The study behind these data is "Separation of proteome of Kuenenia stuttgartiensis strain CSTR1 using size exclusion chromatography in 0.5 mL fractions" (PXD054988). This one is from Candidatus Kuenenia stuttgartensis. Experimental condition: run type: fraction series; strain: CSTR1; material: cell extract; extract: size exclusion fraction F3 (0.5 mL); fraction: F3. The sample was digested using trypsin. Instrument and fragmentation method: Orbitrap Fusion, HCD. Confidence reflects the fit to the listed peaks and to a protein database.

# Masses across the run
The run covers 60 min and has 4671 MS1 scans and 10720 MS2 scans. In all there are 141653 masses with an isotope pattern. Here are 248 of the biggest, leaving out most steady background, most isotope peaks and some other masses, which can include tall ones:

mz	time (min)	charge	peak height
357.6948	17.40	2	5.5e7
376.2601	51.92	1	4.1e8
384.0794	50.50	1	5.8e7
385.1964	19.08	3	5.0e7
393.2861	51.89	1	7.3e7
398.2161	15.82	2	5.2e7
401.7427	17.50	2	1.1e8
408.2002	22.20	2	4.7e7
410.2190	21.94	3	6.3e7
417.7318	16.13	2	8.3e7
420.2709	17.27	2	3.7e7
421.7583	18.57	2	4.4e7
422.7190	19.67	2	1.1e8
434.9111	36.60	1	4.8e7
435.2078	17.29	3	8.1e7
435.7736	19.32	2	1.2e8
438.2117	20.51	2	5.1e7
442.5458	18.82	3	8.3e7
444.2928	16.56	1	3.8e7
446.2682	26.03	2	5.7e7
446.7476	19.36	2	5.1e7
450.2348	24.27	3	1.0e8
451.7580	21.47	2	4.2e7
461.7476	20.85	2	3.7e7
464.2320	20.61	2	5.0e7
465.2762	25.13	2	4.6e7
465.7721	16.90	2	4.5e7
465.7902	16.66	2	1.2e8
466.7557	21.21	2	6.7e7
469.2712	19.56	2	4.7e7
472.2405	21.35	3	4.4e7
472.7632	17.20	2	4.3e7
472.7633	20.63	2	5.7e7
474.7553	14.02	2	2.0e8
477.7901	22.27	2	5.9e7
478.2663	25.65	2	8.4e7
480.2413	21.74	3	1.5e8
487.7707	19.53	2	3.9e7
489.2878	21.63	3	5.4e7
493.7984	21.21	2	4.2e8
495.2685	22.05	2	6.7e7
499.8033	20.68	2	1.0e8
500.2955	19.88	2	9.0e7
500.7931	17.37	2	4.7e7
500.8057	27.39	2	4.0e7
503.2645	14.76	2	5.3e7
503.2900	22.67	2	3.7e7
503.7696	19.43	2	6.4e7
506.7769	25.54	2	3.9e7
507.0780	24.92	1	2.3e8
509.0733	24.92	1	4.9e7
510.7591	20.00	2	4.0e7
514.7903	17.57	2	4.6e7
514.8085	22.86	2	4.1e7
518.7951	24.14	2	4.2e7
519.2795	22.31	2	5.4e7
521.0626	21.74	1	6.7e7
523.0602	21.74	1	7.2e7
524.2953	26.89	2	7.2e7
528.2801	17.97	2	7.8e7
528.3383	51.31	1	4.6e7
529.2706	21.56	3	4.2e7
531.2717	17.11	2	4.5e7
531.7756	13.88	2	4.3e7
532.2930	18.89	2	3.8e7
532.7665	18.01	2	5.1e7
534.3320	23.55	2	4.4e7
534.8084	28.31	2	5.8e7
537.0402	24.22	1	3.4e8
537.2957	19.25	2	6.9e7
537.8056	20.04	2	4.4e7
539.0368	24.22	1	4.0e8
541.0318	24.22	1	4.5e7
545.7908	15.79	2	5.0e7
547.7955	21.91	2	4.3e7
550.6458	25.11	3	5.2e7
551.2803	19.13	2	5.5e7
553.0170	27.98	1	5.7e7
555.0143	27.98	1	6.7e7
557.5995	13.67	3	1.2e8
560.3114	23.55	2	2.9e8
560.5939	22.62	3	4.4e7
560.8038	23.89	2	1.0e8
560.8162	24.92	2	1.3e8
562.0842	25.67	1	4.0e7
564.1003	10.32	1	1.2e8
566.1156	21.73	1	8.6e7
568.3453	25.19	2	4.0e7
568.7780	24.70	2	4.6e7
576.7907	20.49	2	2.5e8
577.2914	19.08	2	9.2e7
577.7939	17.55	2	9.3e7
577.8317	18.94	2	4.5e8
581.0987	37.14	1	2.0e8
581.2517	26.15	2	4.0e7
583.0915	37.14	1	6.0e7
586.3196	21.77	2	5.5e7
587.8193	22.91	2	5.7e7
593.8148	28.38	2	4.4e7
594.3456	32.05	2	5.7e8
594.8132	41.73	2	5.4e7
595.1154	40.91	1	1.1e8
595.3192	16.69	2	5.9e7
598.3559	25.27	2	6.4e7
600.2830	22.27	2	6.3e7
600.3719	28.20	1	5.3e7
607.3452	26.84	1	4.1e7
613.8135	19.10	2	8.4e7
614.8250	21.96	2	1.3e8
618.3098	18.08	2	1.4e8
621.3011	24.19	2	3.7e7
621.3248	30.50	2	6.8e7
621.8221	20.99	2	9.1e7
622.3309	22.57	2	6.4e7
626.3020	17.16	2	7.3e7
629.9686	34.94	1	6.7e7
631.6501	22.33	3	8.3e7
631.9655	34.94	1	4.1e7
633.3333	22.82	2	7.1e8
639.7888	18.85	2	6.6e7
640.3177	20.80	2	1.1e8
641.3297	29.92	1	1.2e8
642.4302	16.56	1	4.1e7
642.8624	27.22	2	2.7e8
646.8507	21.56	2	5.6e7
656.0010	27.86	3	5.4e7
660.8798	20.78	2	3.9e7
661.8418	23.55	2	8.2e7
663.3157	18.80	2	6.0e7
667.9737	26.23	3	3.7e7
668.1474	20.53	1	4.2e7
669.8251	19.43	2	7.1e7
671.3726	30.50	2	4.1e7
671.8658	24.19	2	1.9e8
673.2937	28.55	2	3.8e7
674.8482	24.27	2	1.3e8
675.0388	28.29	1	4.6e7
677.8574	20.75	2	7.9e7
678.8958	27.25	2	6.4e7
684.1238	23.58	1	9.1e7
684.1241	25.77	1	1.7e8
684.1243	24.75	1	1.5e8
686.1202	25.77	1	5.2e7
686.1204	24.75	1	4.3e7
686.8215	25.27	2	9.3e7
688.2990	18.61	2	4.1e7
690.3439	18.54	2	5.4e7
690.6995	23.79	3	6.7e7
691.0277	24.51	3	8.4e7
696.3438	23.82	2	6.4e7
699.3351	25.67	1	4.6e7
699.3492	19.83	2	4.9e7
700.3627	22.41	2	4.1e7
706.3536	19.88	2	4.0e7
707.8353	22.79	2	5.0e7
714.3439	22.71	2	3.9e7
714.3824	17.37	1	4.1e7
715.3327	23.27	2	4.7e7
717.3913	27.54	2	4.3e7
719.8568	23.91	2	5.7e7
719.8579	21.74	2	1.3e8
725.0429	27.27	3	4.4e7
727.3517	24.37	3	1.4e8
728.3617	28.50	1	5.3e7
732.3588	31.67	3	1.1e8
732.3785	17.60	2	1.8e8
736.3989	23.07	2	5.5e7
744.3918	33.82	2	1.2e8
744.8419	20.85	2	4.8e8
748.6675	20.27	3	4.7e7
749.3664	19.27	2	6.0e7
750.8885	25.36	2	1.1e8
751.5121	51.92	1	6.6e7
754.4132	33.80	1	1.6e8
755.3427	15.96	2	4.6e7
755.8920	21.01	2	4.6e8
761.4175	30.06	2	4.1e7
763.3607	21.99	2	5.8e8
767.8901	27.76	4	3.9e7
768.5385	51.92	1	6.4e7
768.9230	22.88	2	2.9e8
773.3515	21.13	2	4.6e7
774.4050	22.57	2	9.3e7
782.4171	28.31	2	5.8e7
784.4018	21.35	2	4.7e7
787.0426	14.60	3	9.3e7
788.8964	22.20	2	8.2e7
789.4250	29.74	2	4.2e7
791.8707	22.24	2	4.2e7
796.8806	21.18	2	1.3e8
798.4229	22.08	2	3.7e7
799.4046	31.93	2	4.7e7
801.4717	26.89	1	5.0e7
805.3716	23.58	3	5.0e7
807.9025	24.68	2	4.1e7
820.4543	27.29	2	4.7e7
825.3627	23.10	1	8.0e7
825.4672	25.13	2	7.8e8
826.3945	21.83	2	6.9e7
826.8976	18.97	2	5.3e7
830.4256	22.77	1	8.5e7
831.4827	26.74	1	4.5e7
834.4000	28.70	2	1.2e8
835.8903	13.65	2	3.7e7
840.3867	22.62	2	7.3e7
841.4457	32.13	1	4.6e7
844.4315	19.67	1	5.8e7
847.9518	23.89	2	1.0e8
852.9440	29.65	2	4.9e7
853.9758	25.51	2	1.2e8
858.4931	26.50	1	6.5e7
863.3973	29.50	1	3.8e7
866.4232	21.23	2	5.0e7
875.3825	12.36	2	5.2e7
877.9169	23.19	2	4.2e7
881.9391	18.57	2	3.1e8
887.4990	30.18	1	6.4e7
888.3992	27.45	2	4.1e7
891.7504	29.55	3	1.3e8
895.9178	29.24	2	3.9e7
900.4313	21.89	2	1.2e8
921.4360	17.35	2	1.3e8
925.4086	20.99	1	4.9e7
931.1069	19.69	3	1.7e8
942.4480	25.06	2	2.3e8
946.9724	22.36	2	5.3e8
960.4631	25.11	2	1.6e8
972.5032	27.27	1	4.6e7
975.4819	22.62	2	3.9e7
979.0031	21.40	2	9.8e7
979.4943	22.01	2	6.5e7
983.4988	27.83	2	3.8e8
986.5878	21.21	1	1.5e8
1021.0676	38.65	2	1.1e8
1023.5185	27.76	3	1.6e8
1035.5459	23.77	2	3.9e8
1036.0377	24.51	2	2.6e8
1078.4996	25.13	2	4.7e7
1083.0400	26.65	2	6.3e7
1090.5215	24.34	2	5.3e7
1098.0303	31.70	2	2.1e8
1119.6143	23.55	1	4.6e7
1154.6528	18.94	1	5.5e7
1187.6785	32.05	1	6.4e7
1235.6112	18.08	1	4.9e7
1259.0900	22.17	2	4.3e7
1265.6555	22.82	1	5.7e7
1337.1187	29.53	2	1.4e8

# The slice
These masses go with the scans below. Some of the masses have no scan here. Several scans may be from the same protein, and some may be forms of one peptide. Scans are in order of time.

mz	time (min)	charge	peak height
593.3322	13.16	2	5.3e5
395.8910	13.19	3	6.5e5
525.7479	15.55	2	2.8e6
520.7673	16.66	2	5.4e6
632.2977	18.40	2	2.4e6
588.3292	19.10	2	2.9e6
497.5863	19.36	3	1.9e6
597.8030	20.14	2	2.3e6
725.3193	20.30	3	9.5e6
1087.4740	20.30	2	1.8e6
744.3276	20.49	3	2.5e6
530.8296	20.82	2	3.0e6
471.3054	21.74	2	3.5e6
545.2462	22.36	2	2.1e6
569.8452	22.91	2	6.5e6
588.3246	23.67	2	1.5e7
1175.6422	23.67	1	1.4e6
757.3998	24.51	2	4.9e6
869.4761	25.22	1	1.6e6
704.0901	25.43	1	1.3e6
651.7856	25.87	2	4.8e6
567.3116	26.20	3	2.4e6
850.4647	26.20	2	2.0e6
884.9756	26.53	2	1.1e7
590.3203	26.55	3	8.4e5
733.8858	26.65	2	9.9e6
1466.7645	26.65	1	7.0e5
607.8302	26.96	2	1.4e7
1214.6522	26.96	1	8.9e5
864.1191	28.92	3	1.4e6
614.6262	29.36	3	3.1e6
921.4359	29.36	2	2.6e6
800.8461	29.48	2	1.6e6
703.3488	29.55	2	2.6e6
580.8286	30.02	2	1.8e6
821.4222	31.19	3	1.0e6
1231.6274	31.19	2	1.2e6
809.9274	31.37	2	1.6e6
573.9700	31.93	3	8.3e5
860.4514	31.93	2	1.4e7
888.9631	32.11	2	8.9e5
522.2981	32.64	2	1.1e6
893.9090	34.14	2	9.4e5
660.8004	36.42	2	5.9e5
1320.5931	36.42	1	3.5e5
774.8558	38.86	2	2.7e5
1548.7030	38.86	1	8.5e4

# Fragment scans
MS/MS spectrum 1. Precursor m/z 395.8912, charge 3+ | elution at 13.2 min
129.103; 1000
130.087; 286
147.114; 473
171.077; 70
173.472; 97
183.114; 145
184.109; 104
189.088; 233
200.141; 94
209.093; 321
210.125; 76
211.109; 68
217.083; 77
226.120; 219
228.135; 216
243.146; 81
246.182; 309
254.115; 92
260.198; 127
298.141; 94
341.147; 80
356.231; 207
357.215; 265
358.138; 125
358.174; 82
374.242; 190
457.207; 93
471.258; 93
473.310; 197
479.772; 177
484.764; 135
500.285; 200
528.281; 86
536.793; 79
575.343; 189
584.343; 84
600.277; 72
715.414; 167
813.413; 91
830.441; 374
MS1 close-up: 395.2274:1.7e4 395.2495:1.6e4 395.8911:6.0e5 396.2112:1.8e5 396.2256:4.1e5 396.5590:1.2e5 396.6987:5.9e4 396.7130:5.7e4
ID: INKDNQVQVK (confident)
Assignments: {"147.114": "y1", "246.182": "y2", "374.242": "y3", "473.310": "y4", "715.414": "y6", "830.441": "y7", "479.772": "y8++", "536.793": "y9++", "228.135": "b2", "356.231": "b3", "471.258": "b4", "129.103": "y1-H2O", "130.087": "y1-NH3", "357.215": "y3-NH3", "584.343": "y5-NH3", "813.413": "y7-NH3", "528.281": "y9-NH3++", "210.125": "b2-H2O", "211.109": "b2-NH3", "200.141": "a2", "243.146": "int(NK)", "358.138": "int(DNQ)", "358.174": "int(NKD)", "457.207": "int(DNQV)"}

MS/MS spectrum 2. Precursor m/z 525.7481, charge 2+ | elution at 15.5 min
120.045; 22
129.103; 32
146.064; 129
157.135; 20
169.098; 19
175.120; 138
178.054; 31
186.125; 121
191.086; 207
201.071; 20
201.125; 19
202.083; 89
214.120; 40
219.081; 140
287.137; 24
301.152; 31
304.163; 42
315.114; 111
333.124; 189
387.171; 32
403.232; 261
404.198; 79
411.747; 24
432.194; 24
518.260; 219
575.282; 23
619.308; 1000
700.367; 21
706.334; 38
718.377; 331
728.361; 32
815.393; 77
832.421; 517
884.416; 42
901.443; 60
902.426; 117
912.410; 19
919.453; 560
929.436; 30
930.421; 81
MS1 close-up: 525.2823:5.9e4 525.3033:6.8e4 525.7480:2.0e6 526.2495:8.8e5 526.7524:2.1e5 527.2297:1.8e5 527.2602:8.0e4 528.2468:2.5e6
ID: MSNVTDVER (confident)
Assignments: {"175.120": "y1", "304.163": "y2", "403.232": "y3", "518.260": "y4", "619.308": "y5", "718.377": "y6", "832.421": "y7", "919.453": "y8", "219.081": "b2", "333.124": "b3", "432.194": "b4", "287.137": "y2-NH3", "301.152": "y5-H2O++", "700.367": "y6-H2O", "815.393": "y7-NH3", "901.443": "y8-H2O", "902.426": "y8-NH3", "201.071": "b2-H2O", "315.114": "b3-H2O", "191.086": "a2", "404.198": "a4", "186.125": "int(NV-CO)", "201.125": "int(VT)", "202.083": "int(SN)", "214.120": "int(NV)"}

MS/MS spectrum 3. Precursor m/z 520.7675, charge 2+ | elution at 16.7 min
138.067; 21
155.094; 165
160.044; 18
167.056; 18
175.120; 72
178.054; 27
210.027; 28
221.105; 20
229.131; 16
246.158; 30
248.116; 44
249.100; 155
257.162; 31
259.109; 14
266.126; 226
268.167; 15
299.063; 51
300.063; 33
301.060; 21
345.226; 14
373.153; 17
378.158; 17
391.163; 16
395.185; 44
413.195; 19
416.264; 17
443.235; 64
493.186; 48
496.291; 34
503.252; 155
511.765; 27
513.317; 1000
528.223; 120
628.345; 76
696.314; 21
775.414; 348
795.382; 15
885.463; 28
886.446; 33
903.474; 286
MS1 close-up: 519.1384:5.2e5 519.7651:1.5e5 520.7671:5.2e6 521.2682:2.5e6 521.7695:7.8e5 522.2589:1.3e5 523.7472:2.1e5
ID: HQFDPAVAR (confident)
Assignments: {"175.120": "y1", "246.158": "y2", "345.226": "y3", "416.264": "y4", "513.317": "y5", "257.162": "y5++", "628.345": "y6", "775.414": "y7", "903.474": "y8", "266.126": "b2", "413.195": "b3", "528.223": "b4", "696.314": "b6", "795.382": "b7", "229.131": "y2-NH3", "496.291": "y5-NH3", "885.463": "y8-H2O", "886.446": "y8-NH3", "443.235": "y8-H2O++", "248.116": "b2-H2O", "249.100": "b2-NH3", "395.185": "b3-H2O", "511.765": "precursor-H2O++", "268.167": "int(PAV)", "391.163": "int(QFD)"}

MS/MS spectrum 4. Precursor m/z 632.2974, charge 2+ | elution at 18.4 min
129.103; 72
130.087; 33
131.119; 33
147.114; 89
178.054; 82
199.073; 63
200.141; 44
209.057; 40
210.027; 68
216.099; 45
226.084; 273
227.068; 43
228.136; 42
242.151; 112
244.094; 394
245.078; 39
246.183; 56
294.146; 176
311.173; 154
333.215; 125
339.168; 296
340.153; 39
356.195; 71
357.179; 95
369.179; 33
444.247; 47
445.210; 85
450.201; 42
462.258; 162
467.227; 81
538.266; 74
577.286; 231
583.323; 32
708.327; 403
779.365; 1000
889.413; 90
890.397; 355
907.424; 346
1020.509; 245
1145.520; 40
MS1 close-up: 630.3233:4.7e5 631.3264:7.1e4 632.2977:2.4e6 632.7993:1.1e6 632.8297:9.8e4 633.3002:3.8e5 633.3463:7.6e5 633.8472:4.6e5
ID: ENLQAMDESVK (confident)
Assignments: {"147.114": "y1", "246.183": "y2", "333.215": "y3", "462.258": "y4", "577.286": "y5", "708.327": "y6", "779.365": "y7", "907.424": "y8", "1020.509": "y9", "244.094": "b2", "357.179": "b3", "129.103": "y1-H2O", "130.087": "y1-NH3", "444.247": "y4-H2O", "889.413": "y8-H2O", "890.397": "y8-NH3", "445.210": "y8-H2O++", "226.084": "b2-H2O", "227.068": "b2-NH3", "339.168": "b3-H2O", "340.153": "b3-NH3", "467.227": "b4-H2O", "538.266": "b5-H2O", "216.099": "a2", "200.141": "int(NL-CO)", "228.136": "int(NL)", "242.151": "int(LQ)", "245.078": "int(DE)", "356.195": "int(NLQ)"}

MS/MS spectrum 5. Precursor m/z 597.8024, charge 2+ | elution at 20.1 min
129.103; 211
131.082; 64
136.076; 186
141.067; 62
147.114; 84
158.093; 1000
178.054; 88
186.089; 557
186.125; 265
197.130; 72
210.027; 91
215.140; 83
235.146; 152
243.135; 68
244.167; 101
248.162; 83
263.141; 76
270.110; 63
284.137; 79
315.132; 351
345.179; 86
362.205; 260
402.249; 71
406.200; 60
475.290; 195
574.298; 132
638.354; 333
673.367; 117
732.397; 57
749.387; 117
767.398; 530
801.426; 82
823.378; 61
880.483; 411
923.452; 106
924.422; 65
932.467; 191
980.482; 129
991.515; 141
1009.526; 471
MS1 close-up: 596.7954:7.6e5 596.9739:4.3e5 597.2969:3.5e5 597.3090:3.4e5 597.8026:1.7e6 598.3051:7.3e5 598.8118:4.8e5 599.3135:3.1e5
ID: [Carbamidomethyl]-GAEIEYLNTK (leaning)
Assignments: {"147.114": "y1", "248.162": "y2", "362.205": "y3", "475.290": "y4", "638.354": "y5", "767.398": "y6", "880.483": "y7", "1009.526": "y8", "186.089": "b2", "315.132": "b3", "129.103": "y1-H2O", "345.179": "y3-NH3", "749.387": "y6-H2O", "991.515": "y8-H2O", "158.093": "a2", "215.140": "int(EI-CO)", "243.135": "int(EI)", "406.200": "int(IEY)", "136.076": "immonium Y"}

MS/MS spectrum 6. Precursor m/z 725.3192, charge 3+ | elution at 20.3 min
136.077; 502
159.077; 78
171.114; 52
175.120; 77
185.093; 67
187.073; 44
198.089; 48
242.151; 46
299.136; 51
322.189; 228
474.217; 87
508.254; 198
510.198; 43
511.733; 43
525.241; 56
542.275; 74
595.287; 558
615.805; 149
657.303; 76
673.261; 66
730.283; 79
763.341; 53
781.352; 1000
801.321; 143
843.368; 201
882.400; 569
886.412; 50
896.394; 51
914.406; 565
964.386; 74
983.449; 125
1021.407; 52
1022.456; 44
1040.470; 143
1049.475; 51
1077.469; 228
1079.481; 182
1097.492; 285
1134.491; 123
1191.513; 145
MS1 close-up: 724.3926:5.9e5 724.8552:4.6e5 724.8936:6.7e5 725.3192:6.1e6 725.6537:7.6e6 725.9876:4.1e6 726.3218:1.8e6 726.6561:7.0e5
ID: IGAYHDGEAYGGTTGESGEFR (confident)
Assignments: {"175.120": "y1", "322.189": "y2", "508.254": "y4", "595.287": "y5", "781.352": "y7", "882.400": "y8", "983.449": "y9", "1040.470": "y10", "1097.492": "y11", "171.114": "b2", "242.151": "b3", "542.275": "b5", "657.303": "b6", "843.368": "b8", "914.406": "b9", "1077.469": "b10", "1134.491": "b11", "1191.513": "b12", "763.341": "y7-H2O", "1022.456": "y10-H2O", "511.733": "y10-H2O++", "1079.481": "y11-H2O", "896.394": "b9-H2O", "886.412": "a9", "1049.475": "a10", "159.077": "int(GT)", "187.073": "int(GE)", "136.077": "immonium Y"}

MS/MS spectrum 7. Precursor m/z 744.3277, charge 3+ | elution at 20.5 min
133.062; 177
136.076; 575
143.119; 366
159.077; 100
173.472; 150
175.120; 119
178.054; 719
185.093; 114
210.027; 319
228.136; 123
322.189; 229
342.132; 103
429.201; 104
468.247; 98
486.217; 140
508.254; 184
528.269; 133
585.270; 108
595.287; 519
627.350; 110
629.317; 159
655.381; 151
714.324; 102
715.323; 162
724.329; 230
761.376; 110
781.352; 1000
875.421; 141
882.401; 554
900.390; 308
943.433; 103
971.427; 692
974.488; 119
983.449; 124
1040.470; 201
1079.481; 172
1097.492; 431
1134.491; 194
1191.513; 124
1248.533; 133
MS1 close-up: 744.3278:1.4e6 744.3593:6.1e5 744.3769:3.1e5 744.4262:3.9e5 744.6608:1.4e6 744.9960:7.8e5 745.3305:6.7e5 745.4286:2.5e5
Against scan 6, the neutral mass is about 57.03 Da heavier. Shared peaks include scan 6's y2, y4, y5, y7, y8, y9, y10 and y11. Shifted by that mass: scan 6's b2 to 228.136, b6 to 714.324, b8 to 900.390, b9 to 971.427, b10 to 1134.491.
ID: [Carbamidomethyl]-IGAYHDGEAYGGTTGESGEFR (tentative); alternatively IGAYH[Carbamidomethyl]DGEAYGGTTGESGEFR (doubtful)
The doubt is over which residue is modified.
Assignments, assuming the first: {"175.120": "y1", "322.189": "y2", "508.254": "y4", "595.287": "y5", "724.329": "y6", "781.352": "y7", "882.401": "y8", "983.449": "y9", "1040.470": "y10", "1097.492": "y11", "228.136": "b2", "714.324": "b6", "900.390": "b8", "971.427": "b9", "486.217": "b9++", "1134.491": "b10", "1191.513": "b11", "1248.533": "b12", "1079.481": "y11-H2O", "143.119": "a1", "943.433": "a9", "159.077": "int(GT)", "136.076": "immonium Y"}

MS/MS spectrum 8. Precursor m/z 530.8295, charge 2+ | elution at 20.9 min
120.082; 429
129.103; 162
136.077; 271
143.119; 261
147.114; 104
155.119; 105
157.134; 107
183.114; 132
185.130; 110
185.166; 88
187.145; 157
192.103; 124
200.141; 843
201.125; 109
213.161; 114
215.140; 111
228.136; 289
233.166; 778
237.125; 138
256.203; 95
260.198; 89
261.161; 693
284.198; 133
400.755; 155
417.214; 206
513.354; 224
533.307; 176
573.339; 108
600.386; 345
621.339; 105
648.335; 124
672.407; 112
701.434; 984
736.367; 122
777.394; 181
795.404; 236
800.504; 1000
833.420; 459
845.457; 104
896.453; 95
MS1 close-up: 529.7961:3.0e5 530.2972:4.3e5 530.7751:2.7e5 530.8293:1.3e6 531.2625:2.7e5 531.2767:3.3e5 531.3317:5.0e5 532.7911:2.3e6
ID: FLVTSPLRK (fairly confident)
Assignments: {"147.114": "y1", "513.354": "y4", "600.386": "y5", "701.434": "y6", "800.504": "y7", "400.755": "y7++", "261.161": "b2", "129.103": "y1-H2O", "233.166": "a2", "183.114": "int(VT-H2O)", "185.166": "int(LV-CO)", "201.125": "int(VT)", "213.161": "int(LV)", "120.082": "immonium F"}

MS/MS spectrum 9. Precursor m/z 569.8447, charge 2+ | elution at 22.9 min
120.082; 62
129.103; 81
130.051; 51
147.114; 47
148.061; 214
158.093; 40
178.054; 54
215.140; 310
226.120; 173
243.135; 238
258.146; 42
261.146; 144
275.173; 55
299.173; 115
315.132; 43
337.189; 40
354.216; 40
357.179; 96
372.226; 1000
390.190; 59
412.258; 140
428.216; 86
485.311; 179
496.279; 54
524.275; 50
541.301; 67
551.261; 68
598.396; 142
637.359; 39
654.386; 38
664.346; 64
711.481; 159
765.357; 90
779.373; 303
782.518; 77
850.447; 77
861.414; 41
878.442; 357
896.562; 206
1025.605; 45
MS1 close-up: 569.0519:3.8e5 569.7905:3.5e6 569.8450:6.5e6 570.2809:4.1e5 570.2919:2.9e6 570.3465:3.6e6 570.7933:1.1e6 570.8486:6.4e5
ID: LENALLIPQK (confident)
Assignments: {"147.114": "y1", "275.173": "y2", "372.226": "y3", "485.311": "y4", "598.396": "y5", "711.481": "y6", "782.518": "y7", "896.562": "y8", "1025.605": "y9", "243.135": "b2", "357.179": "b3", "428.216": "b4", "541.301": "b5", "654.386": "b6", "129.103": "y1-H2O", "258.146": "y2-NH3", "354.216": "y3-H2O", "524.275": "b5-NH3", "637.359": "b6-NH3", "215.140": "a2", "226.120": "int(PQ)", "299.173": "int(NAL)", "315.132": "int(ENA)", "412.258": "int(NALL)"}

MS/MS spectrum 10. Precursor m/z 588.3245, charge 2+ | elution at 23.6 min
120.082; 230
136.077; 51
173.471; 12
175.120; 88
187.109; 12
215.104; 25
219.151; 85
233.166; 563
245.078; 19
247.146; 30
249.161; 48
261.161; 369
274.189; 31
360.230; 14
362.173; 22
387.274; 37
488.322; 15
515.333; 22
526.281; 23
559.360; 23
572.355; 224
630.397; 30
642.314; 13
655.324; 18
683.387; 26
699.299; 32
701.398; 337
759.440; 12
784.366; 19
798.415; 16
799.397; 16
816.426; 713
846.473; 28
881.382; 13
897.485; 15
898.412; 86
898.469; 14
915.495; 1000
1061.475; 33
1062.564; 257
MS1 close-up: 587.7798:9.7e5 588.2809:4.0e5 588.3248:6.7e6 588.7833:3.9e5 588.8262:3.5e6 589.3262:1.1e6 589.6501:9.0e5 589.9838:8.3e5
ID: IFVDEGQLVR (confident)
Assignments: {"175.120": "y1", "274.189": "y2", "387.274": "y3", "515.333": "y4", "572.355": "y5", "701.398": "y6", "816.426": "y7", "915.495": "y8", "1062.564": "y9", "261.161": "b2", "360.230": "b3", "683.387": "y6-H2O", "798.415": "y7-H2O", "799.397": "y7-NH3", "897.485": "y8-H2O", "898.469": "y8-NH3", "233.166": "a2", "187.109": "int(VD-CO)", "215.104": "int(VD)", "219.151": "int(FV-CO)", "245.078": "int(DE)", "247.146": "int(FV)", "362.173": "int(FVD)", "120.082": "immonium F"}

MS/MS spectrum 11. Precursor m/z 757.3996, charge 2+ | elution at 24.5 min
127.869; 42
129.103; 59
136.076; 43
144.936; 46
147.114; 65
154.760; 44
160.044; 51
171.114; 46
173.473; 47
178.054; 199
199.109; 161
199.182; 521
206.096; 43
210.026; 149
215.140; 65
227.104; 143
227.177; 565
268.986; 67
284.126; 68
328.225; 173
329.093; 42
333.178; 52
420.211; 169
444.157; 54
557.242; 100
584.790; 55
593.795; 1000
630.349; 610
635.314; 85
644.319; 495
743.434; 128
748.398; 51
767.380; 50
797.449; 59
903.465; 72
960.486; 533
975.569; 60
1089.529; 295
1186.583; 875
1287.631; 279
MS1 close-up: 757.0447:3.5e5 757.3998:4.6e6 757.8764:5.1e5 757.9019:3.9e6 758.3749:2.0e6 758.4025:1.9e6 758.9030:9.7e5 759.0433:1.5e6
ID: LITPEGC[Carbamidomethyl]LPISGEK (confident)
Assignments: {"147.114": "y1", "333.178": "y3", "420.211": "y4", "630.349": "y6", "743.434": "y7", "903.465": "y8", "960.486": "y9", "1089.529": "y10", "1186.583": "y11", "593.795": "y11++", "1287.631": "y12", "644.319": "y12++", "227.177": "b2", "328.225": "b3", "129.103": "y1-H2O", "584.790": "y11-H2O++", "635.314": "y12-H2O++", "199.182": "a2", "748.398": "precursor-H2O++", "171.114": "int(TP-CO)", "199.109": "int(TP)", "215.140": "int(IT)", "227.104": "int(PE)", "284.126": "int(PEG)", "444.157": "int(PEGC[Carbamidomethyl])", "557.242": "int(PEGC[Carbamidomethyl]L)"}

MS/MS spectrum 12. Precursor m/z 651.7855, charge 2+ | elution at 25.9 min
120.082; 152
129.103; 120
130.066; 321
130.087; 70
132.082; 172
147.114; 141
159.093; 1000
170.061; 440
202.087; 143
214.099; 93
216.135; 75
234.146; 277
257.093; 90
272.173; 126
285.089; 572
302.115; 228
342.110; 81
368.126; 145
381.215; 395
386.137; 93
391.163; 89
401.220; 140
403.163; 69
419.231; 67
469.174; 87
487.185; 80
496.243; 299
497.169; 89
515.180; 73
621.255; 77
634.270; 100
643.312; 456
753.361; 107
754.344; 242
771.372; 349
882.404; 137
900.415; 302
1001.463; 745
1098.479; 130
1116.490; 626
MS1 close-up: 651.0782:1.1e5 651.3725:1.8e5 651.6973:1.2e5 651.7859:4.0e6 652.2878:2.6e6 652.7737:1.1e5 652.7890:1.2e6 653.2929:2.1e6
ID: WDTEQFDFSK (confident)
Assignments: {"147.114": "y1", "234.146": "y2", "381.215": "y3", "496.243": "y4", "643.312": "y5", "771.372": "y6", "900.415": "y7", "1001.463": "y8", "1116.490": "y9", "302.115": "b2", "403.163": "b3", "129.103": "y1-H2O", "130.087": "y1-NH3", "216.135": "y2-H2O", "753.361": "y6-H2O", "754.344": "y6-NH3", "882.404": "y7-H2O", "1098.479": "y9-H2O", "391.163": "int(QFD)", "120.082": "immonium F", "159.093": "immonium W"}

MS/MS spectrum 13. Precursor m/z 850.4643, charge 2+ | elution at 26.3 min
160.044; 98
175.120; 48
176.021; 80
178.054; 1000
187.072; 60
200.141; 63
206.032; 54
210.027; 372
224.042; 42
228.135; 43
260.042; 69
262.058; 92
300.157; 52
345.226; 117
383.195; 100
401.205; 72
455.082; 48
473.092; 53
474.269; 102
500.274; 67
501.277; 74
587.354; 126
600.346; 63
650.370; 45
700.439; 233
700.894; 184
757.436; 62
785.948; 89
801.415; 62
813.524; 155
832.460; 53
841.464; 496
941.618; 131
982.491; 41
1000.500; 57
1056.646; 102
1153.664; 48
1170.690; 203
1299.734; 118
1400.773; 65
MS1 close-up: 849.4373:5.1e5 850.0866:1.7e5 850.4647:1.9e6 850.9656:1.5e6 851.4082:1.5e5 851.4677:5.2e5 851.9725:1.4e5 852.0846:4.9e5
ID: EGLTENDKILLEGLR (confident)
Assignments: {"175.120": "y1", "345.226": "y3", "474.269": "y4", "587.354": "y5", "700.439": "y6", "813.524": "y7", "941.618": "y8", "1056.646": "y9", "1170.690": "y10", "1299.734": "y11", "650.370": "y11++", "1400.773": "y12", "700.894": "y12++", "757.436": "y13++", "785.948": "y14++", "187.072": "b2", "300.157": "b3", "401.205": "b4", "1000.500": "b9", "1153.664": "y10-NH3", "383.195": "b4-H2O", "982.491": "b9-H2O", "841.464": "precursor-H2O++"}

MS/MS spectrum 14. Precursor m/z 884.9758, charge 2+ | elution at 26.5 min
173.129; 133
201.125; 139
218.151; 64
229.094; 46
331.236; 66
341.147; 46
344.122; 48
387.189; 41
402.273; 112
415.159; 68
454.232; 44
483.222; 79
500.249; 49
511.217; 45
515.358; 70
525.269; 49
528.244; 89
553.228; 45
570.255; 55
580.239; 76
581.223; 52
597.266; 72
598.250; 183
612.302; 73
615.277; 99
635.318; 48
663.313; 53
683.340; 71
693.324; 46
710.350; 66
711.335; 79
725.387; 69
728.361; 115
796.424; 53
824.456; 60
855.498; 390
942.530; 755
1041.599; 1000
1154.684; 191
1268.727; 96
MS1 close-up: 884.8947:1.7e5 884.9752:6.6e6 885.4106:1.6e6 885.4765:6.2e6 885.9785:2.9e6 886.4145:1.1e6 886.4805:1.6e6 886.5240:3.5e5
ID: SLADNNIVSPNELALAK (confident)
Assignments: {"218.151": "y2", "331.236": "y3", "402.273": "y4", "515.358": "y5", "855.498": "y8", "942.530": "y9", "1041.599": "y10", "1154.684": "y11", "1268.727": "y12", "201.125": "b2", "387.189": "b4", "615.277": "b6", "728.361": "b7", "483.222": "b5-H2O", "597.266": "b6-H2O", "598.250": "b6-NH3", "710.350": "b7-H2O", "711.335": "b7-NH3", "173.129": "a2", "229.094": "int(NN)", "341.147": "int(PNE)", "344.122": "int(DNN)", "415.159": "int(ADNN)", "454.232": "int(PNEL)", "525.269": "int(PNELA)"}

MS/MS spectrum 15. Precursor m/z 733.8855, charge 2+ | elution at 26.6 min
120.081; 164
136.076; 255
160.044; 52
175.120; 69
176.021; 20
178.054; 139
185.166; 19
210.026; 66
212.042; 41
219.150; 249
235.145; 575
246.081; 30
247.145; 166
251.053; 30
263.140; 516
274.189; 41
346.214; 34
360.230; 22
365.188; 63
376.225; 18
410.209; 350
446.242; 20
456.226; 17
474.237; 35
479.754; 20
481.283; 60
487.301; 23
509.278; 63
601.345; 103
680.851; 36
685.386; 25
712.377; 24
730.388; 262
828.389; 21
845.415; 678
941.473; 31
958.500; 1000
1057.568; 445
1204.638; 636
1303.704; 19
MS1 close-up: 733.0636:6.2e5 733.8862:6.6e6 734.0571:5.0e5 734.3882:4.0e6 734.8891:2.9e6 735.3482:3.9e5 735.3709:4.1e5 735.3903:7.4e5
ID: YVFVIDENNVVR (confident)
Assignments: {"175.120": "y1", "274.189": "y2", "487.301": "y4", "601.345": "y5", "730.388": "y6", "845.415": "y7", "958.500": "y8", "479.754": "y8++", "1057.568": "y9", "1204.638": "y10", "1303.704": "y11", "263.140": "b2", "410.209": "b3", "509.278": "b4", "712.377": "y6-H2O", "828.389": "y7-NH3", "941.473": "y8-NH3", "235.145": "a2", "481.283": "a4", "219.150": "int(VF-CO)", "247.145": "int(VF)", "346.214": "int(VFV)", "360.230": "int(FVI)", "120.081": "immonium F", "136.076": "immonium Y"}

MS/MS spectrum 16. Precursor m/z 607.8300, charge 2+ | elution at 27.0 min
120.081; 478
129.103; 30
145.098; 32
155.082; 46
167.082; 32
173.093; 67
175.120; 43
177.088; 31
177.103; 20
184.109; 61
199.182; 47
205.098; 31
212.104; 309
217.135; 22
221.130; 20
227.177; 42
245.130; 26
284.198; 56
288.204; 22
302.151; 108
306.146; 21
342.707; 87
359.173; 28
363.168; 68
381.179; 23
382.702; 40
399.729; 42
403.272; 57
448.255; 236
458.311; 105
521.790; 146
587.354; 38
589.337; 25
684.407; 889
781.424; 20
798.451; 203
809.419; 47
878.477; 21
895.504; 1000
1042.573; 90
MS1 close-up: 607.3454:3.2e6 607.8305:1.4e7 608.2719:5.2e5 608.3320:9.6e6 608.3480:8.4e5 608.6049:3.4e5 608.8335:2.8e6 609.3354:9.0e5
ID: ATFPNPEGLLR (confident)
Assignments: {"175.120": "y1", "288.204": "y2", "458.311": "y4", "587.354": "y5", "684.407": "y6", "342.707": "y6++", "798.451": "y7", "399.729": "y7++", "895.504": "y8", "448.255": "y8++", "1042.573": "y9", "521.790": "y9++", "173.093": "b2", "781.424": "y7-NH3", "878.477": "y8-NH3", "155.082": "b2-H2O", "302.151": "b3-H2O", "145.098": "a2", "184.109": "int(PN-CO)", "199.182": "int(LL-CO)", "212.104": "int(PN)", "217.135": "int(FP-CO)", "227.177": "int(LL)", "245.130": "int(FP)", "284.198": "int(GLL)", "359.173": "int(FPN)", "120.081": "immonium F"}

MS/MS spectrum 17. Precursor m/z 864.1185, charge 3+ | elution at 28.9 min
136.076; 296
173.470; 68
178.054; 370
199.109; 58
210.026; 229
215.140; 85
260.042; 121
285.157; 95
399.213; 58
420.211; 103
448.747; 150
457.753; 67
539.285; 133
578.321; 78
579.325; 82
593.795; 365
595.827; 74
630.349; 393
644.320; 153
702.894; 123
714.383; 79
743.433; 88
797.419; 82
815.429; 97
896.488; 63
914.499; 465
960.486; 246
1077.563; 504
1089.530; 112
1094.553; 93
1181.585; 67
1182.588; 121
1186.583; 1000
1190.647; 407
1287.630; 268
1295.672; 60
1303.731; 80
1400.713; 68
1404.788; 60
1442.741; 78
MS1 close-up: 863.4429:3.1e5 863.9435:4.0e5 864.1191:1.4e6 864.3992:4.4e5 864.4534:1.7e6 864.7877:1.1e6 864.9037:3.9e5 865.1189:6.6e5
Relative to scan 11, the neutral mass is about 1076.55 Da heavier. The peaks in common include that scan's y6, y7, y9, y10, y11, y11++, y12 and y12++. Moved by the same mass: that scan's b2 to 1303.731 (b12 here), b3 to 1404.788 (b13 here).
ID: KGQTAEVTVYLITPEGC[Carbamidomethyl]LPISGEK (confident)
Assignments: {"420.211": "y4", "630.349": "y6", "743.433": "y7", "960.486": "y9", "1089.530": "y10", "1186.583": "y11", "593.795": "y11++", "1287.630": "y12", "644.320": "y12++", "1400.713": "y13", "714.383": "b7", "815.429": "b8", "914.499": "b9", "457.753": "b9++", "1077.563": "b10", "539.285": "b10++", "1190.647": "b11", "595.827": "b11++", "1303.731": "b12", "1404.788": "b13", "702.894": "b13++", "797.419": "b8-H2O", "399.213": "b8-H2O++", "896.488": "b9-H2O", "448.747": "b9-H2O++", "199.109": "int(TP)", "215.140": "int(IT)", "136.076": "immonium Y"}

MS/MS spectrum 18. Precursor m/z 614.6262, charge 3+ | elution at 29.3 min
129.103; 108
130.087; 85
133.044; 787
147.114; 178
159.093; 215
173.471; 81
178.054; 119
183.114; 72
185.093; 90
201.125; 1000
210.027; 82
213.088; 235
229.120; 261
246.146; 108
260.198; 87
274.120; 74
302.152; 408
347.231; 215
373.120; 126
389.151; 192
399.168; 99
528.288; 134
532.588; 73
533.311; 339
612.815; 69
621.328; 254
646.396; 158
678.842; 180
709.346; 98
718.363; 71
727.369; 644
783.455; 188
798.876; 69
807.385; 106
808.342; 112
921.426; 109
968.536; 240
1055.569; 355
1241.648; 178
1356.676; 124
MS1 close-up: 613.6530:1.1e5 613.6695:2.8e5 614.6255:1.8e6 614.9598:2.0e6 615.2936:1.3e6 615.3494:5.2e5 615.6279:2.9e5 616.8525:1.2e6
ID: DLC[Carbamidomethyl]PDWSGQHIWSLK (confident)
Assignments: {"147.114": "y1", "260.198": "y2", "347.231": "y3", "533.311": "y4", "646.396": "y5", "783.455": "y6", "968.536": "y8", "1055.569": "y9", "528.288": "y9++", "1241.648": "y10", "621.328": "y10++", "1356.676": "y11", "678.842": "y11++", "727.369": "y12++", "807.385": "y13++", "229.120": "b2", "389.151": "b3", "129.103": "y1-H2O", "130.087": "y1-NH3", "612.815": "y10-NH3++", "718.363": "y12-H2O++", "798.876": "y13-NH3++", "201.125": "a2", "185.093": "int(PD-CO)", "213.088": "int(PD)", "274.120": "int(WS)", "373.120": "int(C[Carbamidomethyl]PD)", "399.168": "int(PDW)", "133.044": "immonium C(cam)", "159.093": "immonium W"}

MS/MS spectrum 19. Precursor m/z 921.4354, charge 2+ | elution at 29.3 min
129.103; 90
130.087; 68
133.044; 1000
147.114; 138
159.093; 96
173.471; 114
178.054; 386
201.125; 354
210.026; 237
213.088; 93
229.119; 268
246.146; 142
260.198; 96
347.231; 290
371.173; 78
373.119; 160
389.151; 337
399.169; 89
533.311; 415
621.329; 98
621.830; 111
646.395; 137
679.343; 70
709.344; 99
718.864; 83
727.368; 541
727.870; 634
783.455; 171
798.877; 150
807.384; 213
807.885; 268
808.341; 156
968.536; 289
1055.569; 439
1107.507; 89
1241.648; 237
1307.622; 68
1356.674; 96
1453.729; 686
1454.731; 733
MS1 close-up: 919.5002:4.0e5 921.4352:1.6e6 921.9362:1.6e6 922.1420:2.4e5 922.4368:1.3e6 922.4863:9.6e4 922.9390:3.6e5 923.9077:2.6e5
Same neutral mass as scan 18, at another charge and at about the same time. Shared peaks include that scan's y6, y8, y9, y10, y10++, y11, y12++ and y13++.
ID: DLC[Carbamidomethyl]PDWSGQHIWSLK (confident)
Assignments: {"147.114": "y1", "260.198": "y2", "347.231": "y3", "533.311": "y4", "646.395": "y5", "783.455": "y6", "968.536": "y8", "1055.569": "y9", "1241.648": "y10", "621.329": "y10++", "1356.674": "y11", "1453.729": "y12", "727.368": "y12++", "807.384": "y13++", "229.119": "b2", "389.151": "b3", "129.103": "y1-H2O", "130.087": "y1-NH3", "798.877": "y13-NH3++", "201.125": "a2", "213.088": "int(PD)", "373.119": "int(C[Carbamidomethyl]PD)", "399.169": "int(PDW)", "133.044": "immonium C(cam)", "159.093": "immonium W", "621.830": "y10++ isotope", "727.870": "y12++ isotope", "807.885": "y13++ isotope", "1454.731": "y12 isotope"}

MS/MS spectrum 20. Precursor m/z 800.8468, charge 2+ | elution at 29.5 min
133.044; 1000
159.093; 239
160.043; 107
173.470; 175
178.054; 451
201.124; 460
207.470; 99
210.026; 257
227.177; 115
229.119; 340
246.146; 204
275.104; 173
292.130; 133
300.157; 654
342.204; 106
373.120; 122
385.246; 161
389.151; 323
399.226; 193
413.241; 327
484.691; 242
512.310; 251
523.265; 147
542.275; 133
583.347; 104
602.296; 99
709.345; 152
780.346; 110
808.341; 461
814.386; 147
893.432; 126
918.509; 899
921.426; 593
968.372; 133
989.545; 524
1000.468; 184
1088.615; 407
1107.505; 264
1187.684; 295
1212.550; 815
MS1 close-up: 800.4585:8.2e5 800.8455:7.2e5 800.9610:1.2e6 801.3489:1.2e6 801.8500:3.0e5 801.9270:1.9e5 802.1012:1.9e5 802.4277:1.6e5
Relative to scan 19, this peptide measures about 241.18 Da lighter. The peaks in common include scan 19's b2 and b3. Moved by the same mass: that scan's y4 to 292.130 (y2 here), y6 to 542.275 (y4 here), y9 to 814.386 (y7 here), y10 to 1000.468 (y8 here), y12 to 1212.550 (y10 here).
ID: DLC[Carbamidomethyl]PDWSGQHIWS (confident)
Assignments: {"292.130": "y2", "542.275": "y4", "814.386": "y7", "1000.468": "y8", "1212.550": "y10", "229.119": "b2", "389.151": "b3", "709.345": "y6-H2O", "201.124": "a2", "373.120": "int(C[Carbamidomethyl]PD)", "133.044": "immonium C(cam)", "159.093": "immonium W"}

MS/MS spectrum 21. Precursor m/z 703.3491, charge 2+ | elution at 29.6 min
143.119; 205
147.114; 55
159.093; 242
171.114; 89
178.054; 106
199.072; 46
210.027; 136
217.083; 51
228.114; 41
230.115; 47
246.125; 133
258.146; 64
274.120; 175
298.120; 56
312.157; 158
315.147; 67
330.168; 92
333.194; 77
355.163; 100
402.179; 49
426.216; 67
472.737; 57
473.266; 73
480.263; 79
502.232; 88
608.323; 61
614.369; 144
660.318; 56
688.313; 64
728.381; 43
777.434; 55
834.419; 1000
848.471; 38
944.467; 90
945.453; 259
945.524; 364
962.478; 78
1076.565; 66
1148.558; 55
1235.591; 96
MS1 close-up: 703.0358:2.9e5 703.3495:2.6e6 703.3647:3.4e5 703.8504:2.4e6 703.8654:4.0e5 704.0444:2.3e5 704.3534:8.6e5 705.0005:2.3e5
ID: GISWQPEQFWK (confident)
Assignments: {"147.114": "y1", "333.194": "y2", "480.263": "y3", "608.323": "y4", "834.419": "y6", "962.478": "y7", "1148.558": "y8", "1235.591": "y9", "171.114": "b2", "258.146": "b3", "944.467": "y7-H2O", "945.453": "y7-NH3", "472.737": "y7-H2O++", "426.216": "b4-H2O", "143.119": "a2", "246.125": "int(SW-CO)", "274.120": "int(SW)", "315.147": "int(WQ)", "355.163": "int(QPE)", "402.179": "int(SWQ)", "502.232": "int(PEQF)", "688.313": "int(PEQFW)", "159.093": "immonium W"}

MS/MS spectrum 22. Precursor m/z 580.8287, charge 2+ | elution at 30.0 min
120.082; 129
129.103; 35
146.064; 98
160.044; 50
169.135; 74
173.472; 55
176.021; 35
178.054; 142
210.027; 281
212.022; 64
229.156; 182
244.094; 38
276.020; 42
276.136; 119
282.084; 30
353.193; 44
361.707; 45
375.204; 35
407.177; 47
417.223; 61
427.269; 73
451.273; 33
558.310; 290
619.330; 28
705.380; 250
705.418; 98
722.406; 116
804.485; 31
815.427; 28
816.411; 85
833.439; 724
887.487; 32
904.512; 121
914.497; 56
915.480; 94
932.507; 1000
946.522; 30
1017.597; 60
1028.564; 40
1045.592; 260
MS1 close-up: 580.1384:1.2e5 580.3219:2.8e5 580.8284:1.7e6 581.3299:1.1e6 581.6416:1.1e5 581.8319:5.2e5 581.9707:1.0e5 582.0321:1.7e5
ID: KGQLMFQVLP (confident)
Assignments: {"229.156": "y2", "427.269": "b4", "558.310": "b5", "705.380": "b6", "353.193": "b6++", "833.439": "b7", "417.223": "b7++", "932.507": "b8", "1045.592": "b9", "815.427": "b7-H2O", "816.411": "b7-NH3", "914.497": "b8-H2O", "915.480": "b8-NH3", "1028.564": "b9-NH3", "904.512": "a8", "1017.597": "a9", "276.136": "int(FQ)", "375.204": "int(FQV)", "407.177": "int(MFQ)", "120.082": "immonium F"}

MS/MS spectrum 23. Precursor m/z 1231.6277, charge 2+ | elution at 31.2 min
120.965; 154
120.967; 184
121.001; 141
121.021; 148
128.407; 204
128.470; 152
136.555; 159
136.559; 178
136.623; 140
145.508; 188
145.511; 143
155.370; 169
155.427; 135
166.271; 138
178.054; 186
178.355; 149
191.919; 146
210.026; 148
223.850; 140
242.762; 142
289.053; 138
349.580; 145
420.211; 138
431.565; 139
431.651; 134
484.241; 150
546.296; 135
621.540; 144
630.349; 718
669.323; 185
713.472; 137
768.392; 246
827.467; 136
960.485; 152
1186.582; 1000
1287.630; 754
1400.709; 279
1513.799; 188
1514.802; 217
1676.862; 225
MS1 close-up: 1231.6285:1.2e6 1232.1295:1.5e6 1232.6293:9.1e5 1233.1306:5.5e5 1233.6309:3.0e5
Relative to scan 17, this peptide measures about 128.09 Da lighter. The peaks in common include scan 17's y4, y6, y9, y11, y12 and y13.
ID: GQTAEVTVYLITPEGC[Carbamidomethyl]LPISGEK (fairly confident)
Assignments: {"420.211": "y4", "630.349": "y6", "960.485": "y9", "1186.582": "y11", "1287.630": "y12", "1400.709": "y13", "1513.799": "y14", "1676.862": "y15", "669.323": "b7-H2O", "768.392": "b8-H2O", "484.241": "int(PISGE)", "1514.802": "y14 isotope"}

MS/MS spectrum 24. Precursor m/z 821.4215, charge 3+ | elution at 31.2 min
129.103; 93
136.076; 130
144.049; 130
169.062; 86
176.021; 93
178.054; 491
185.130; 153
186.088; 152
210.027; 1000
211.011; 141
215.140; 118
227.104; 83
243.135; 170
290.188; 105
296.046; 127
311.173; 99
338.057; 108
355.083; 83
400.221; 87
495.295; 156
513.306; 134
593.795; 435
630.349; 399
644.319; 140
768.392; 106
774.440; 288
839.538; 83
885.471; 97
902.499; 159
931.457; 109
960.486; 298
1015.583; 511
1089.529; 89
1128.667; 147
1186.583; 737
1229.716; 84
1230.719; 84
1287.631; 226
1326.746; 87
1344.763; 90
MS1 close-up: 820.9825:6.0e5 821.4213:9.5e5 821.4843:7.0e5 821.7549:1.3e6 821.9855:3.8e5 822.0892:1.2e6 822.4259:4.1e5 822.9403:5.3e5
Same neutral mass as scan 23, at another charge and at about the same time. The peaks in common include that scan's y6, y9, y11 and y12.
ID: GQTAEVTVYLITPEGC[Carbamidomethyl]LPISGEK (fairly confident)
Assignments: {"630.349": "y6", "960.486": "y9", "1089.529": "y10", "1186.583": "y11", "593.795": "y11++", "1287.631": "y12", "644.319": "y12++", "186.088": "b2", "129.103": "y1-H2O", "169.062": "b2-NH3", "768.392": "b8-H2O", "931.457": "b9-H2O", "136.076": "immonium Y"}

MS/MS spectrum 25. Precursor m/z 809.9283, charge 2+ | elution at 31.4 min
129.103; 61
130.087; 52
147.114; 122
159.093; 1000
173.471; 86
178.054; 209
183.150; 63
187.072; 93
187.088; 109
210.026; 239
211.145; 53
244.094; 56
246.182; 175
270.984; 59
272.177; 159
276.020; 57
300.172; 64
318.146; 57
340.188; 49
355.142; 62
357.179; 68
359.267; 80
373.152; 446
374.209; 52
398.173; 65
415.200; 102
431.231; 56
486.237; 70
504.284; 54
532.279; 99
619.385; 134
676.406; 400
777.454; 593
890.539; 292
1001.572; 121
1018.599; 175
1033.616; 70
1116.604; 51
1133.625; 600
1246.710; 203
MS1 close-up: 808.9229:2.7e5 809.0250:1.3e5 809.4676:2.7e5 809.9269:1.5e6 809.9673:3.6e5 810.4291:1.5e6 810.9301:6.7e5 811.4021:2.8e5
ID: GEWLDQLTGPYIVK (confident)
Assignments: {"147.114": "y1", "246.182": "y2", "359.267": "y3", "619.385": "y5", "676.406": "y6", "777.454": "y7", "890.539": "y8", "1018.599": "y9", "1133.625": "y10", "1246.710": "y11", "187.072": "b2", "373.152": "b3", "486.237": "b4", "129.103": "y1-H2O", "130.087": "y1-NH3", "1001.572": "y9-NH3", "1116.604": "y10-NH3", "355.142": "b3-H2O", "244.094": "int(DQ)", "272.177": "int(WL-CO)", "300.172": "int(WL)", "318.146": "int(GPY)", "357.179": "int(LDQ)", "374.209": "int(PYI)", "415.200": "int(WLD)", "431.231": "int(GPYI)", "159.093": "immonium W"}

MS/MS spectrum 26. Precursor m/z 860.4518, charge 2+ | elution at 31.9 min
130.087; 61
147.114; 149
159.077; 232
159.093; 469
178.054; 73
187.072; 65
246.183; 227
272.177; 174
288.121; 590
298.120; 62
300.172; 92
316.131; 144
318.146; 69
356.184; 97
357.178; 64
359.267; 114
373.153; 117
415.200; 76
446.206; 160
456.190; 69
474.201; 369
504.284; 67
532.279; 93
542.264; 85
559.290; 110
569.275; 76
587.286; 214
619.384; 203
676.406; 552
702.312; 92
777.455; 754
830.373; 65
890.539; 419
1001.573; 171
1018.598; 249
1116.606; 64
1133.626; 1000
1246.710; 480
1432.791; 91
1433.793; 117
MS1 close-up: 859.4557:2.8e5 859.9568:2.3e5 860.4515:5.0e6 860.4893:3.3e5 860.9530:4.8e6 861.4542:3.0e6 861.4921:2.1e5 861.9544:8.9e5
Relative to scan 25, this peptide measures about 101.05 Da heavier. The peaks in common include that scan's y3, y5, y6, y7, y8, y9, y10 and y11. Moved by the same mass: scan 25's b2 to 288.121 (b3 here), b3 to 474.201 (b4 here), b4 to 587.286 (b5 here).
ID: TGEWLDQLTGPYIVK (confident)
Assignments: {"147.114": "y1", "246.183": "y2", "359.267": "y3", "619.384": "y5", "676.406": "y6", "777.455": "y7", "890.539": "y8", "1018.598": "y9", "1133.626": "y10", "1246.710": "y11", "1432.791": "y12", "159.077": "b2", "288.121": "b3", "474.201": "b4", "587.286": "b5", "702.312": "b6", "830.373": "b7", "130.087": "y1-NH3", "1001.573": "y9-NH3", "1116.606": "y10-NH3", "456.190": "b4-H2O", "569.275": "b5-H2O", "446.206": "a4", "559.290": "a5", "187.072": "int(GE)", "272.177": "int(WL-CO)", "298.120": "int(EW-H2O)", "300.172": "int(WL)", "316.131": "int(EW)", "318.146": "int(GPY)", "357.178": "int(LDQ)", "373.153": "int(GEW)", "415.200": "int(WLD)", "159.093": "immonium W", "1433.793": "y12 isotope"}

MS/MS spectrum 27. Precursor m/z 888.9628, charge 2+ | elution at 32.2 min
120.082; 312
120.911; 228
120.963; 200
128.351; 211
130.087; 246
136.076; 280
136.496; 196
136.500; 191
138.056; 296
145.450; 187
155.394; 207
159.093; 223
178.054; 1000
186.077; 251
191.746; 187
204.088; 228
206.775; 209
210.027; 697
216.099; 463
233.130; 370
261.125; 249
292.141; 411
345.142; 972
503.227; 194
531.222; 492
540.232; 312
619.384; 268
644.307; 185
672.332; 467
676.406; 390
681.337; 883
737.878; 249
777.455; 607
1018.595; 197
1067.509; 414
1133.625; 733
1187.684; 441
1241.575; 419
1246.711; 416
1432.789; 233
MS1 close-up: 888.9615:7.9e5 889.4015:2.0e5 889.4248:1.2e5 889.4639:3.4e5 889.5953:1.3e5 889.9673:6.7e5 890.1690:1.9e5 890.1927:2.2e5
Relative to scan 26, the neutral mass is about 57.02 Da heavier. The peaks in common include that scan's y5, y6, y7, y9, y10, y11 and y12. Moved by the same mass: scan 26's b2 to 216.099, b3 to 345.142, b4 to 531.222, b5 to 644.307.
ID: [Carbamidomethyl]-TGEWLDQLTGPYIVK (leaning)
Assignments: {"619.384": "y5", "676.406": "y6", "777.455": "y7", "1018.595": "y9", "1133.625": "y10", "1246.711": "y11", "1432.789": "y12", "216.099": "b2", "345.142": "b3", "531.222": "b4", "644.307": "b5", "130.087": "y1-NH3", "503.227": "a4", "136.076": "immonium Y", "159.093": "immonium W"}

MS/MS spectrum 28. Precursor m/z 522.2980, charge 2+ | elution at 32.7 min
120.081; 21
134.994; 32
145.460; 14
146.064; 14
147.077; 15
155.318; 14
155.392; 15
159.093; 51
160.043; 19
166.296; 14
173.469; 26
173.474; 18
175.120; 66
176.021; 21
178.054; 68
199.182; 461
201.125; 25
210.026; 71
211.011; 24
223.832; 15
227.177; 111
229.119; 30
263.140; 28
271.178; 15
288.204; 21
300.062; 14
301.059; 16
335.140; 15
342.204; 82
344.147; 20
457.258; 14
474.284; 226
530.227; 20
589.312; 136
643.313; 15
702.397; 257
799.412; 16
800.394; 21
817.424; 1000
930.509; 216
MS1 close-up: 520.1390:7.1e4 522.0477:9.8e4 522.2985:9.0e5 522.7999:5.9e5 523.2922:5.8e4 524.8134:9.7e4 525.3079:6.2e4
ID: unidentified

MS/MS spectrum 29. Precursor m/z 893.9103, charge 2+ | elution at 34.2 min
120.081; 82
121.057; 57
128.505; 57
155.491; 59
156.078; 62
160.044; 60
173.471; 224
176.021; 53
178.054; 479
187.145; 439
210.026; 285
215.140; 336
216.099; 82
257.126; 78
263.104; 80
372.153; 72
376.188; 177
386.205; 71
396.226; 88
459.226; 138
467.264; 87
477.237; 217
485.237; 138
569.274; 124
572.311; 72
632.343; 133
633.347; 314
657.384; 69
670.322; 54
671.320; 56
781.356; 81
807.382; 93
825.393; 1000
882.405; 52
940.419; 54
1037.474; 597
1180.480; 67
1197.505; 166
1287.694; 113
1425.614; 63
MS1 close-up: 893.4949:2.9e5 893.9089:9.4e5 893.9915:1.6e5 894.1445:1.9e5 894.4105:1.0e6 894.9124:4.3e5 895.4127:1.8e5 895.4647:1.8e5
ID: TIFDLC[Carbamidomethyl]PDPGWLDTH (confident)
Assignments: {"156.078": "y1", "257.126": "y2", "372.153": "y3", "485.237": "y4", "671.320": "y5", "825.393": "y7", "940.419": "y8", "1037.474": "y9", "1197.505": "y10", "1425.614": "y12", "215.140": "b2", "477.237": "b4", "807.382": "y7-H2O", "459.226": "b4-H2O", "572.311": "b5-H2O", "187.145": "a2", "263.104": "int(FD)", "376.188": "int(IFD)", "569.274": "int(PGWLD)", "670.322": "int(PGWLDT)", "120.081": "immonium F"}

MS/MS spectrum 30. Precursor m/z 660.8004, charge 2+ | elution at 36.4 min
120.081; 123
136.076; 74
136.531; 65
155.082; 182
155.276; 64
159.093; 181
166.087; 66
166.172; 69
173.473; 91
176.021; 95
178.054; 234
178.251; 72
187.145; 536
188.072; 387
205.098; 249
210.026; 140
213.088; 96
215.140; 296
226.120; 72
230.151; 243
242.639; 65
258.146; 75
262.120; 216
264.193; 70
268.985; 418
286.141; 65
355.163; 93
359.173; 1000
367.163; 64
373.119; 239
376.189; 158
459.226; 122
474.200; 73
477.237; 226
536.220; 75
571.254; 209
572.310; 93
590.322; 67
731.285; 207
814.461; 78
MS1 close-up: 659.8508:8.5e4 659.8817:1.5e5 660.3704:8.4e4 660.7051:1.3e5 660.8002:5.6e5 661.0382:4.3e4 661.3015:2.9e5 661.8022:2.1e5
Relative to scan 29, the neutral mass is about 466.22 Da lighter. Shared peaks include that scan's b2 and b4. Moved by the same mass: scan 29's y5 to 205.098 (y1 here), y7 to 359.173 (y3 here), y8 to 474.200 (y4 here), y9 to 571.254 (y5 here), y10 to 731.285 (y6 here).
ID: TIFDLC[Carbamidomethyl]PDPGW (confident)
Assignments: {"205.098": "y1", "262.120": "y2", "359.173": "y3", "474.200": "y4", "571.254": "y5", "731.285": "y6", "215.140": "b2", "477.237": "b4", "590.322": "b5", "459.226": "b4-H2O", "572.310": "b5-H2O", "187.145": "a2", "155.082": "int(PG)", "213.088": "int(PD)", "367.163": "int(PDPG)", "373.119": "int(C[Carbamidomethyl]PD)", "376.189": "int(IFD)", "536.220": "int(FDLC[Carbamidomethyl])", "120.081": "immonium F", "159.093": "immonium W"}

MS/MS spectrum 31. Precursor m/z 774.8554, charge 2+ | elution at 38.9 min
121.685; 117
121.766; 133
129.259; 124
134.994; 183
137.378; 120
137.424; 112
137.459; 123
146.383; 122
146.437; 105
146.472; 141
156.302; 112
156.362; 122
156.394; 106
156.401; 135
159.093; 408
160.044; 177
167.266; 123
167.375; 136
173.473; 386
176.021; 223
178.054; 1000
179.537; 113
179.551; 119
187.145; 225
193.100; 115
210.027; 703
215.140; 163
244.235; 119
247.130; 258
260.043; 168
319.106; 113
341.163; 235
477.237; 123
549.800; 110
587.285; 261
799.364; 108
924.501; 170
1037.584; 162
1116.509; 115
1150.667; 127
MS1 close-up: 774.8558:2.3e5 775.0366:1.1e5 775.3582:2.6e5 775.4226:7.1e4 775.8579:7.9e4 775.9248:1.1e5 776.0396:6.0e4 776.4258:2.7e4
Against scan 30, the neutral mass is about 228.11 Da heavier. The peaks in common include scan 30's b2 and b4. Moved by the same mass: that scan's y3 to 587.285 (y5 here), y5 to 799.364 (y7 here).
ID: TIFDLC[Carbamidomethyl]PDPGWLD (confident)
Assignments: {"247.130": "y2", "587.285": "y5", "799.364": "y7", "215.140": "b2", "477.237": "b4", "1116.509": "b10", "187.145": "a2", "341.163": "int(PGW)", "159.093": "immonium W"}

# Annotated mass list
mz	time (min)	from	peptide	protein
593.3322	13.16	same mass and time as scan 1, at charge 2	INKDNQVQVK	AcrA family multidrug efflux protein-like protein (A0A2C9CHT4)
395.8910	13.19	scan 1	INKDNQVQVK	AcrA family multidrug efflux protein-like protein (A0A2C9CHT4)
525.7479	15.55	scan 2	MSNVTDVER	a variant or close relative of kustc0694
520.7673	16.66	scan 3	HQFDPAVAR	kustc0694
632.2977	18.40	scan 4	ENLQAMDESVK	kustc0694
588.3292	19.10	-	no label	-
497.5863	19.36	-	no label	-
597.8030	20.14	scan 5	[Carbamidomethyl]-GAEIEYLNTK (uncertain)	AcrA family multidrug efflux protein-like protein (A0A2C9CHT4), if the peptide is right
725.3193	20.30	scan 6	IGAYHDGEAYGGTTGESGEFR	kustc0694
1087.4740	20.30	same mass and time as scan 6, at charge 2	IGAYHDGEAYGGTTGESGEFR	kustc0694
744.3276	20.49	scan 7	[Carbamidomethyl]-IGAYHDGEAYGGTTGESGEFR (uncertain)	kustc0694, if the peptide is right
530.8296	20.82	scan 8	FLVTSPLRK	AcrA family multidrug efflux protein-like protein (A0A2C9CHT4)
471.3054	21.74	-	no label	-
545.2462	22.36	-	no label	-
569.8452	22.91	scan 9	LENALLIPQK	AcrA family multidrug efflux protein-like protein (A0A2C9CHT4)
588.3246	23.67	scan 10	IFVDEGQLVR	AcrA family multidrug efflux protein-like protein (A0A2C9CHT4)
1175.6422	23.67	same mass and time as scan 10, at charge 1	IFVDEGQLVR	AcrA family multidrug efflux protein-like protein (A0A2C9CHT4)
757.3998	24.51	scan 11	LITPEGC[Carbamidomethyl]LPISGEK	Reelin domain-containing protein (A0A2C9CCD9)
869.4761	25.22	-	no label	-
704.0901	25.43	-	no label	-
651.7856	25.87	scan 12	WDTEQFDFSK	kustc0694
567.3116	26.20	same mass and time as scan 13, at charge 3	EGLTENDKILLEGLR	AcrA family multidrug efflux protein-like protein (A0A2C9CHT4)
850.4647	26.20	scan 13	EGLTENDKILLEGLR	AcrA family multidrug efflux protein-like protein (A0A2C9CHT4)
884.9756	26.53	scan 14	SLADNNIVSPNELALAK	AcrA family multidrug efflux protein-like protein (A0A2C9CHT4)
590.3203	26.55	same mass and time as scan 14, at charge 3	SLADNNIVSPNELALAK	AcrA family multidrug efflux protein-like protein (A0A2C9CHT4)
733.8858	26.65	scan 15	YVFVIDENNVVR	AcrA family multidrug efflux protein-like protein (A0A2C9CHT4)
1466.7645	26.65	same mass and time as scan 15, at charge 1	YVFVIDENNVVR	AcrA family multidrug efflux protein-like protein (A0A2C9CHT4)
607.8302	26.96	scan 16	ATFPNPEGLLR	AcrA family multidrug efflux protein-like protein (A0A2C9CHT4)
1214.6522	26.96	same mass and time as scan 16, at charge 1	ATFPNPEGLLR	AcrA family multidrug efflux protein-like protein (A0A2C9CHT4)
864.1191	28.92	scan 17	KGQTAEVTVYLITPEGC[Carbamidomethyl]LPISGEK	Reelin domain-containing protein (A0A2C9CCD9)
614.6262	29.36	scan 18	DLC[Carbamidomethyl]PDWSGQHIWSLK	kustc0694
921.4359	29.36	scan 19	DLC[Carbamidomethyl]PDWSGQHIWSLK	kustc0694
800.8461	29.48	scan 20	DLC[Carbamidomethyl]PDWSGQHIWS	kustc0694
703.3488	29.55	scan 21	GISWQPEQFWK	kustc0694
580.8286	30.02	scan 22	KGQLMFQVLP	AcrA family multidrug efflux protein-like protein (A0A2C9CHT4)
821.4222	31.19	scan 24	GQTAEVTVYLITPEGC[Carbamidomethyl]LPISGEK	Reelin domain-containing protein (A0A2C9CCD9)
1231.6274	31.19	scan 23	GQTAEVTVYLITPEGC[Carbamidomethyl]LPISGEK	Reelin domain-containing protein (A0A2C9CCD9)
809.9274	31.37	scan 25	GEWLDQLTGPYIVK	kustc0694
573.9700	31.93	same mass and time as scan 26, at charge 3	TGEWLDQLTGPYIVK	kustc0694
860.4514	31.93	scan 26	TGEWLDQLTGPYIVK	kustc0694
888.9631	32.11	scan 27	[Carbamidomethyl]-TGEWLDQLTGPYIVK (uncertain)	kustc0694, if the peptide is right
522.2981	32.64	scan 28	no label	-
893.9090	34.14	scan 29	TIFDLC[Carbamidomethyl]PDPGWLDTH	kustc0694
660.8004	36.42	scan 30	TIFDLC[Carbamidomethyl]PDPGW	kustc0694
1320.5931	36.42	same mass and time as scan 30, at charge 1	TIFDLC[Carbamidomethyl]PDPGW	kustc0694
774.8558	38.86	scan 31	TIFDLC[Carbamidomethyl]PDPGWLD	kustc0694
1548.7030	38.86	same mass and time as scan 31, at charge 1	TIFDLC[Carbamidomethyl]PDPGWLD	kustc0694

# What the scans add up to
- Scans 1, 8, 9, 10, 13, 14, 15, 16 and 22: 9 peptides of AcrA family multidrug efflux protein-like protein (acrA_3, A0A2C9CHT4, Kuenenia stuttgartiensis). These scans cover residues 33-41, 72-91, 117-133, 207-216, 249-259, 272-281, 291-302 and 320-334 of its 361 residues. Scan 5 may belong here too.
- Scans 2, 3, 4, 6, 12, 18, 19, 20, 21, 25, 26, 29, 30 and 31: 13 peptides of Hydrazine dehydrogenase (kustc0694, Q1PW30, Kuenenia stuttgartiensis) or of its close relatives. Scans 7 and 27 may belong here too.
- Scans 11, 17, 23 and 24: 3 peptides of Reelin domain-containing protein (KSMBR1_0851, A0A2C9CCD9, Kuenenia stuttgartiensis). These scans cover residues 392-415 of its 480 residues.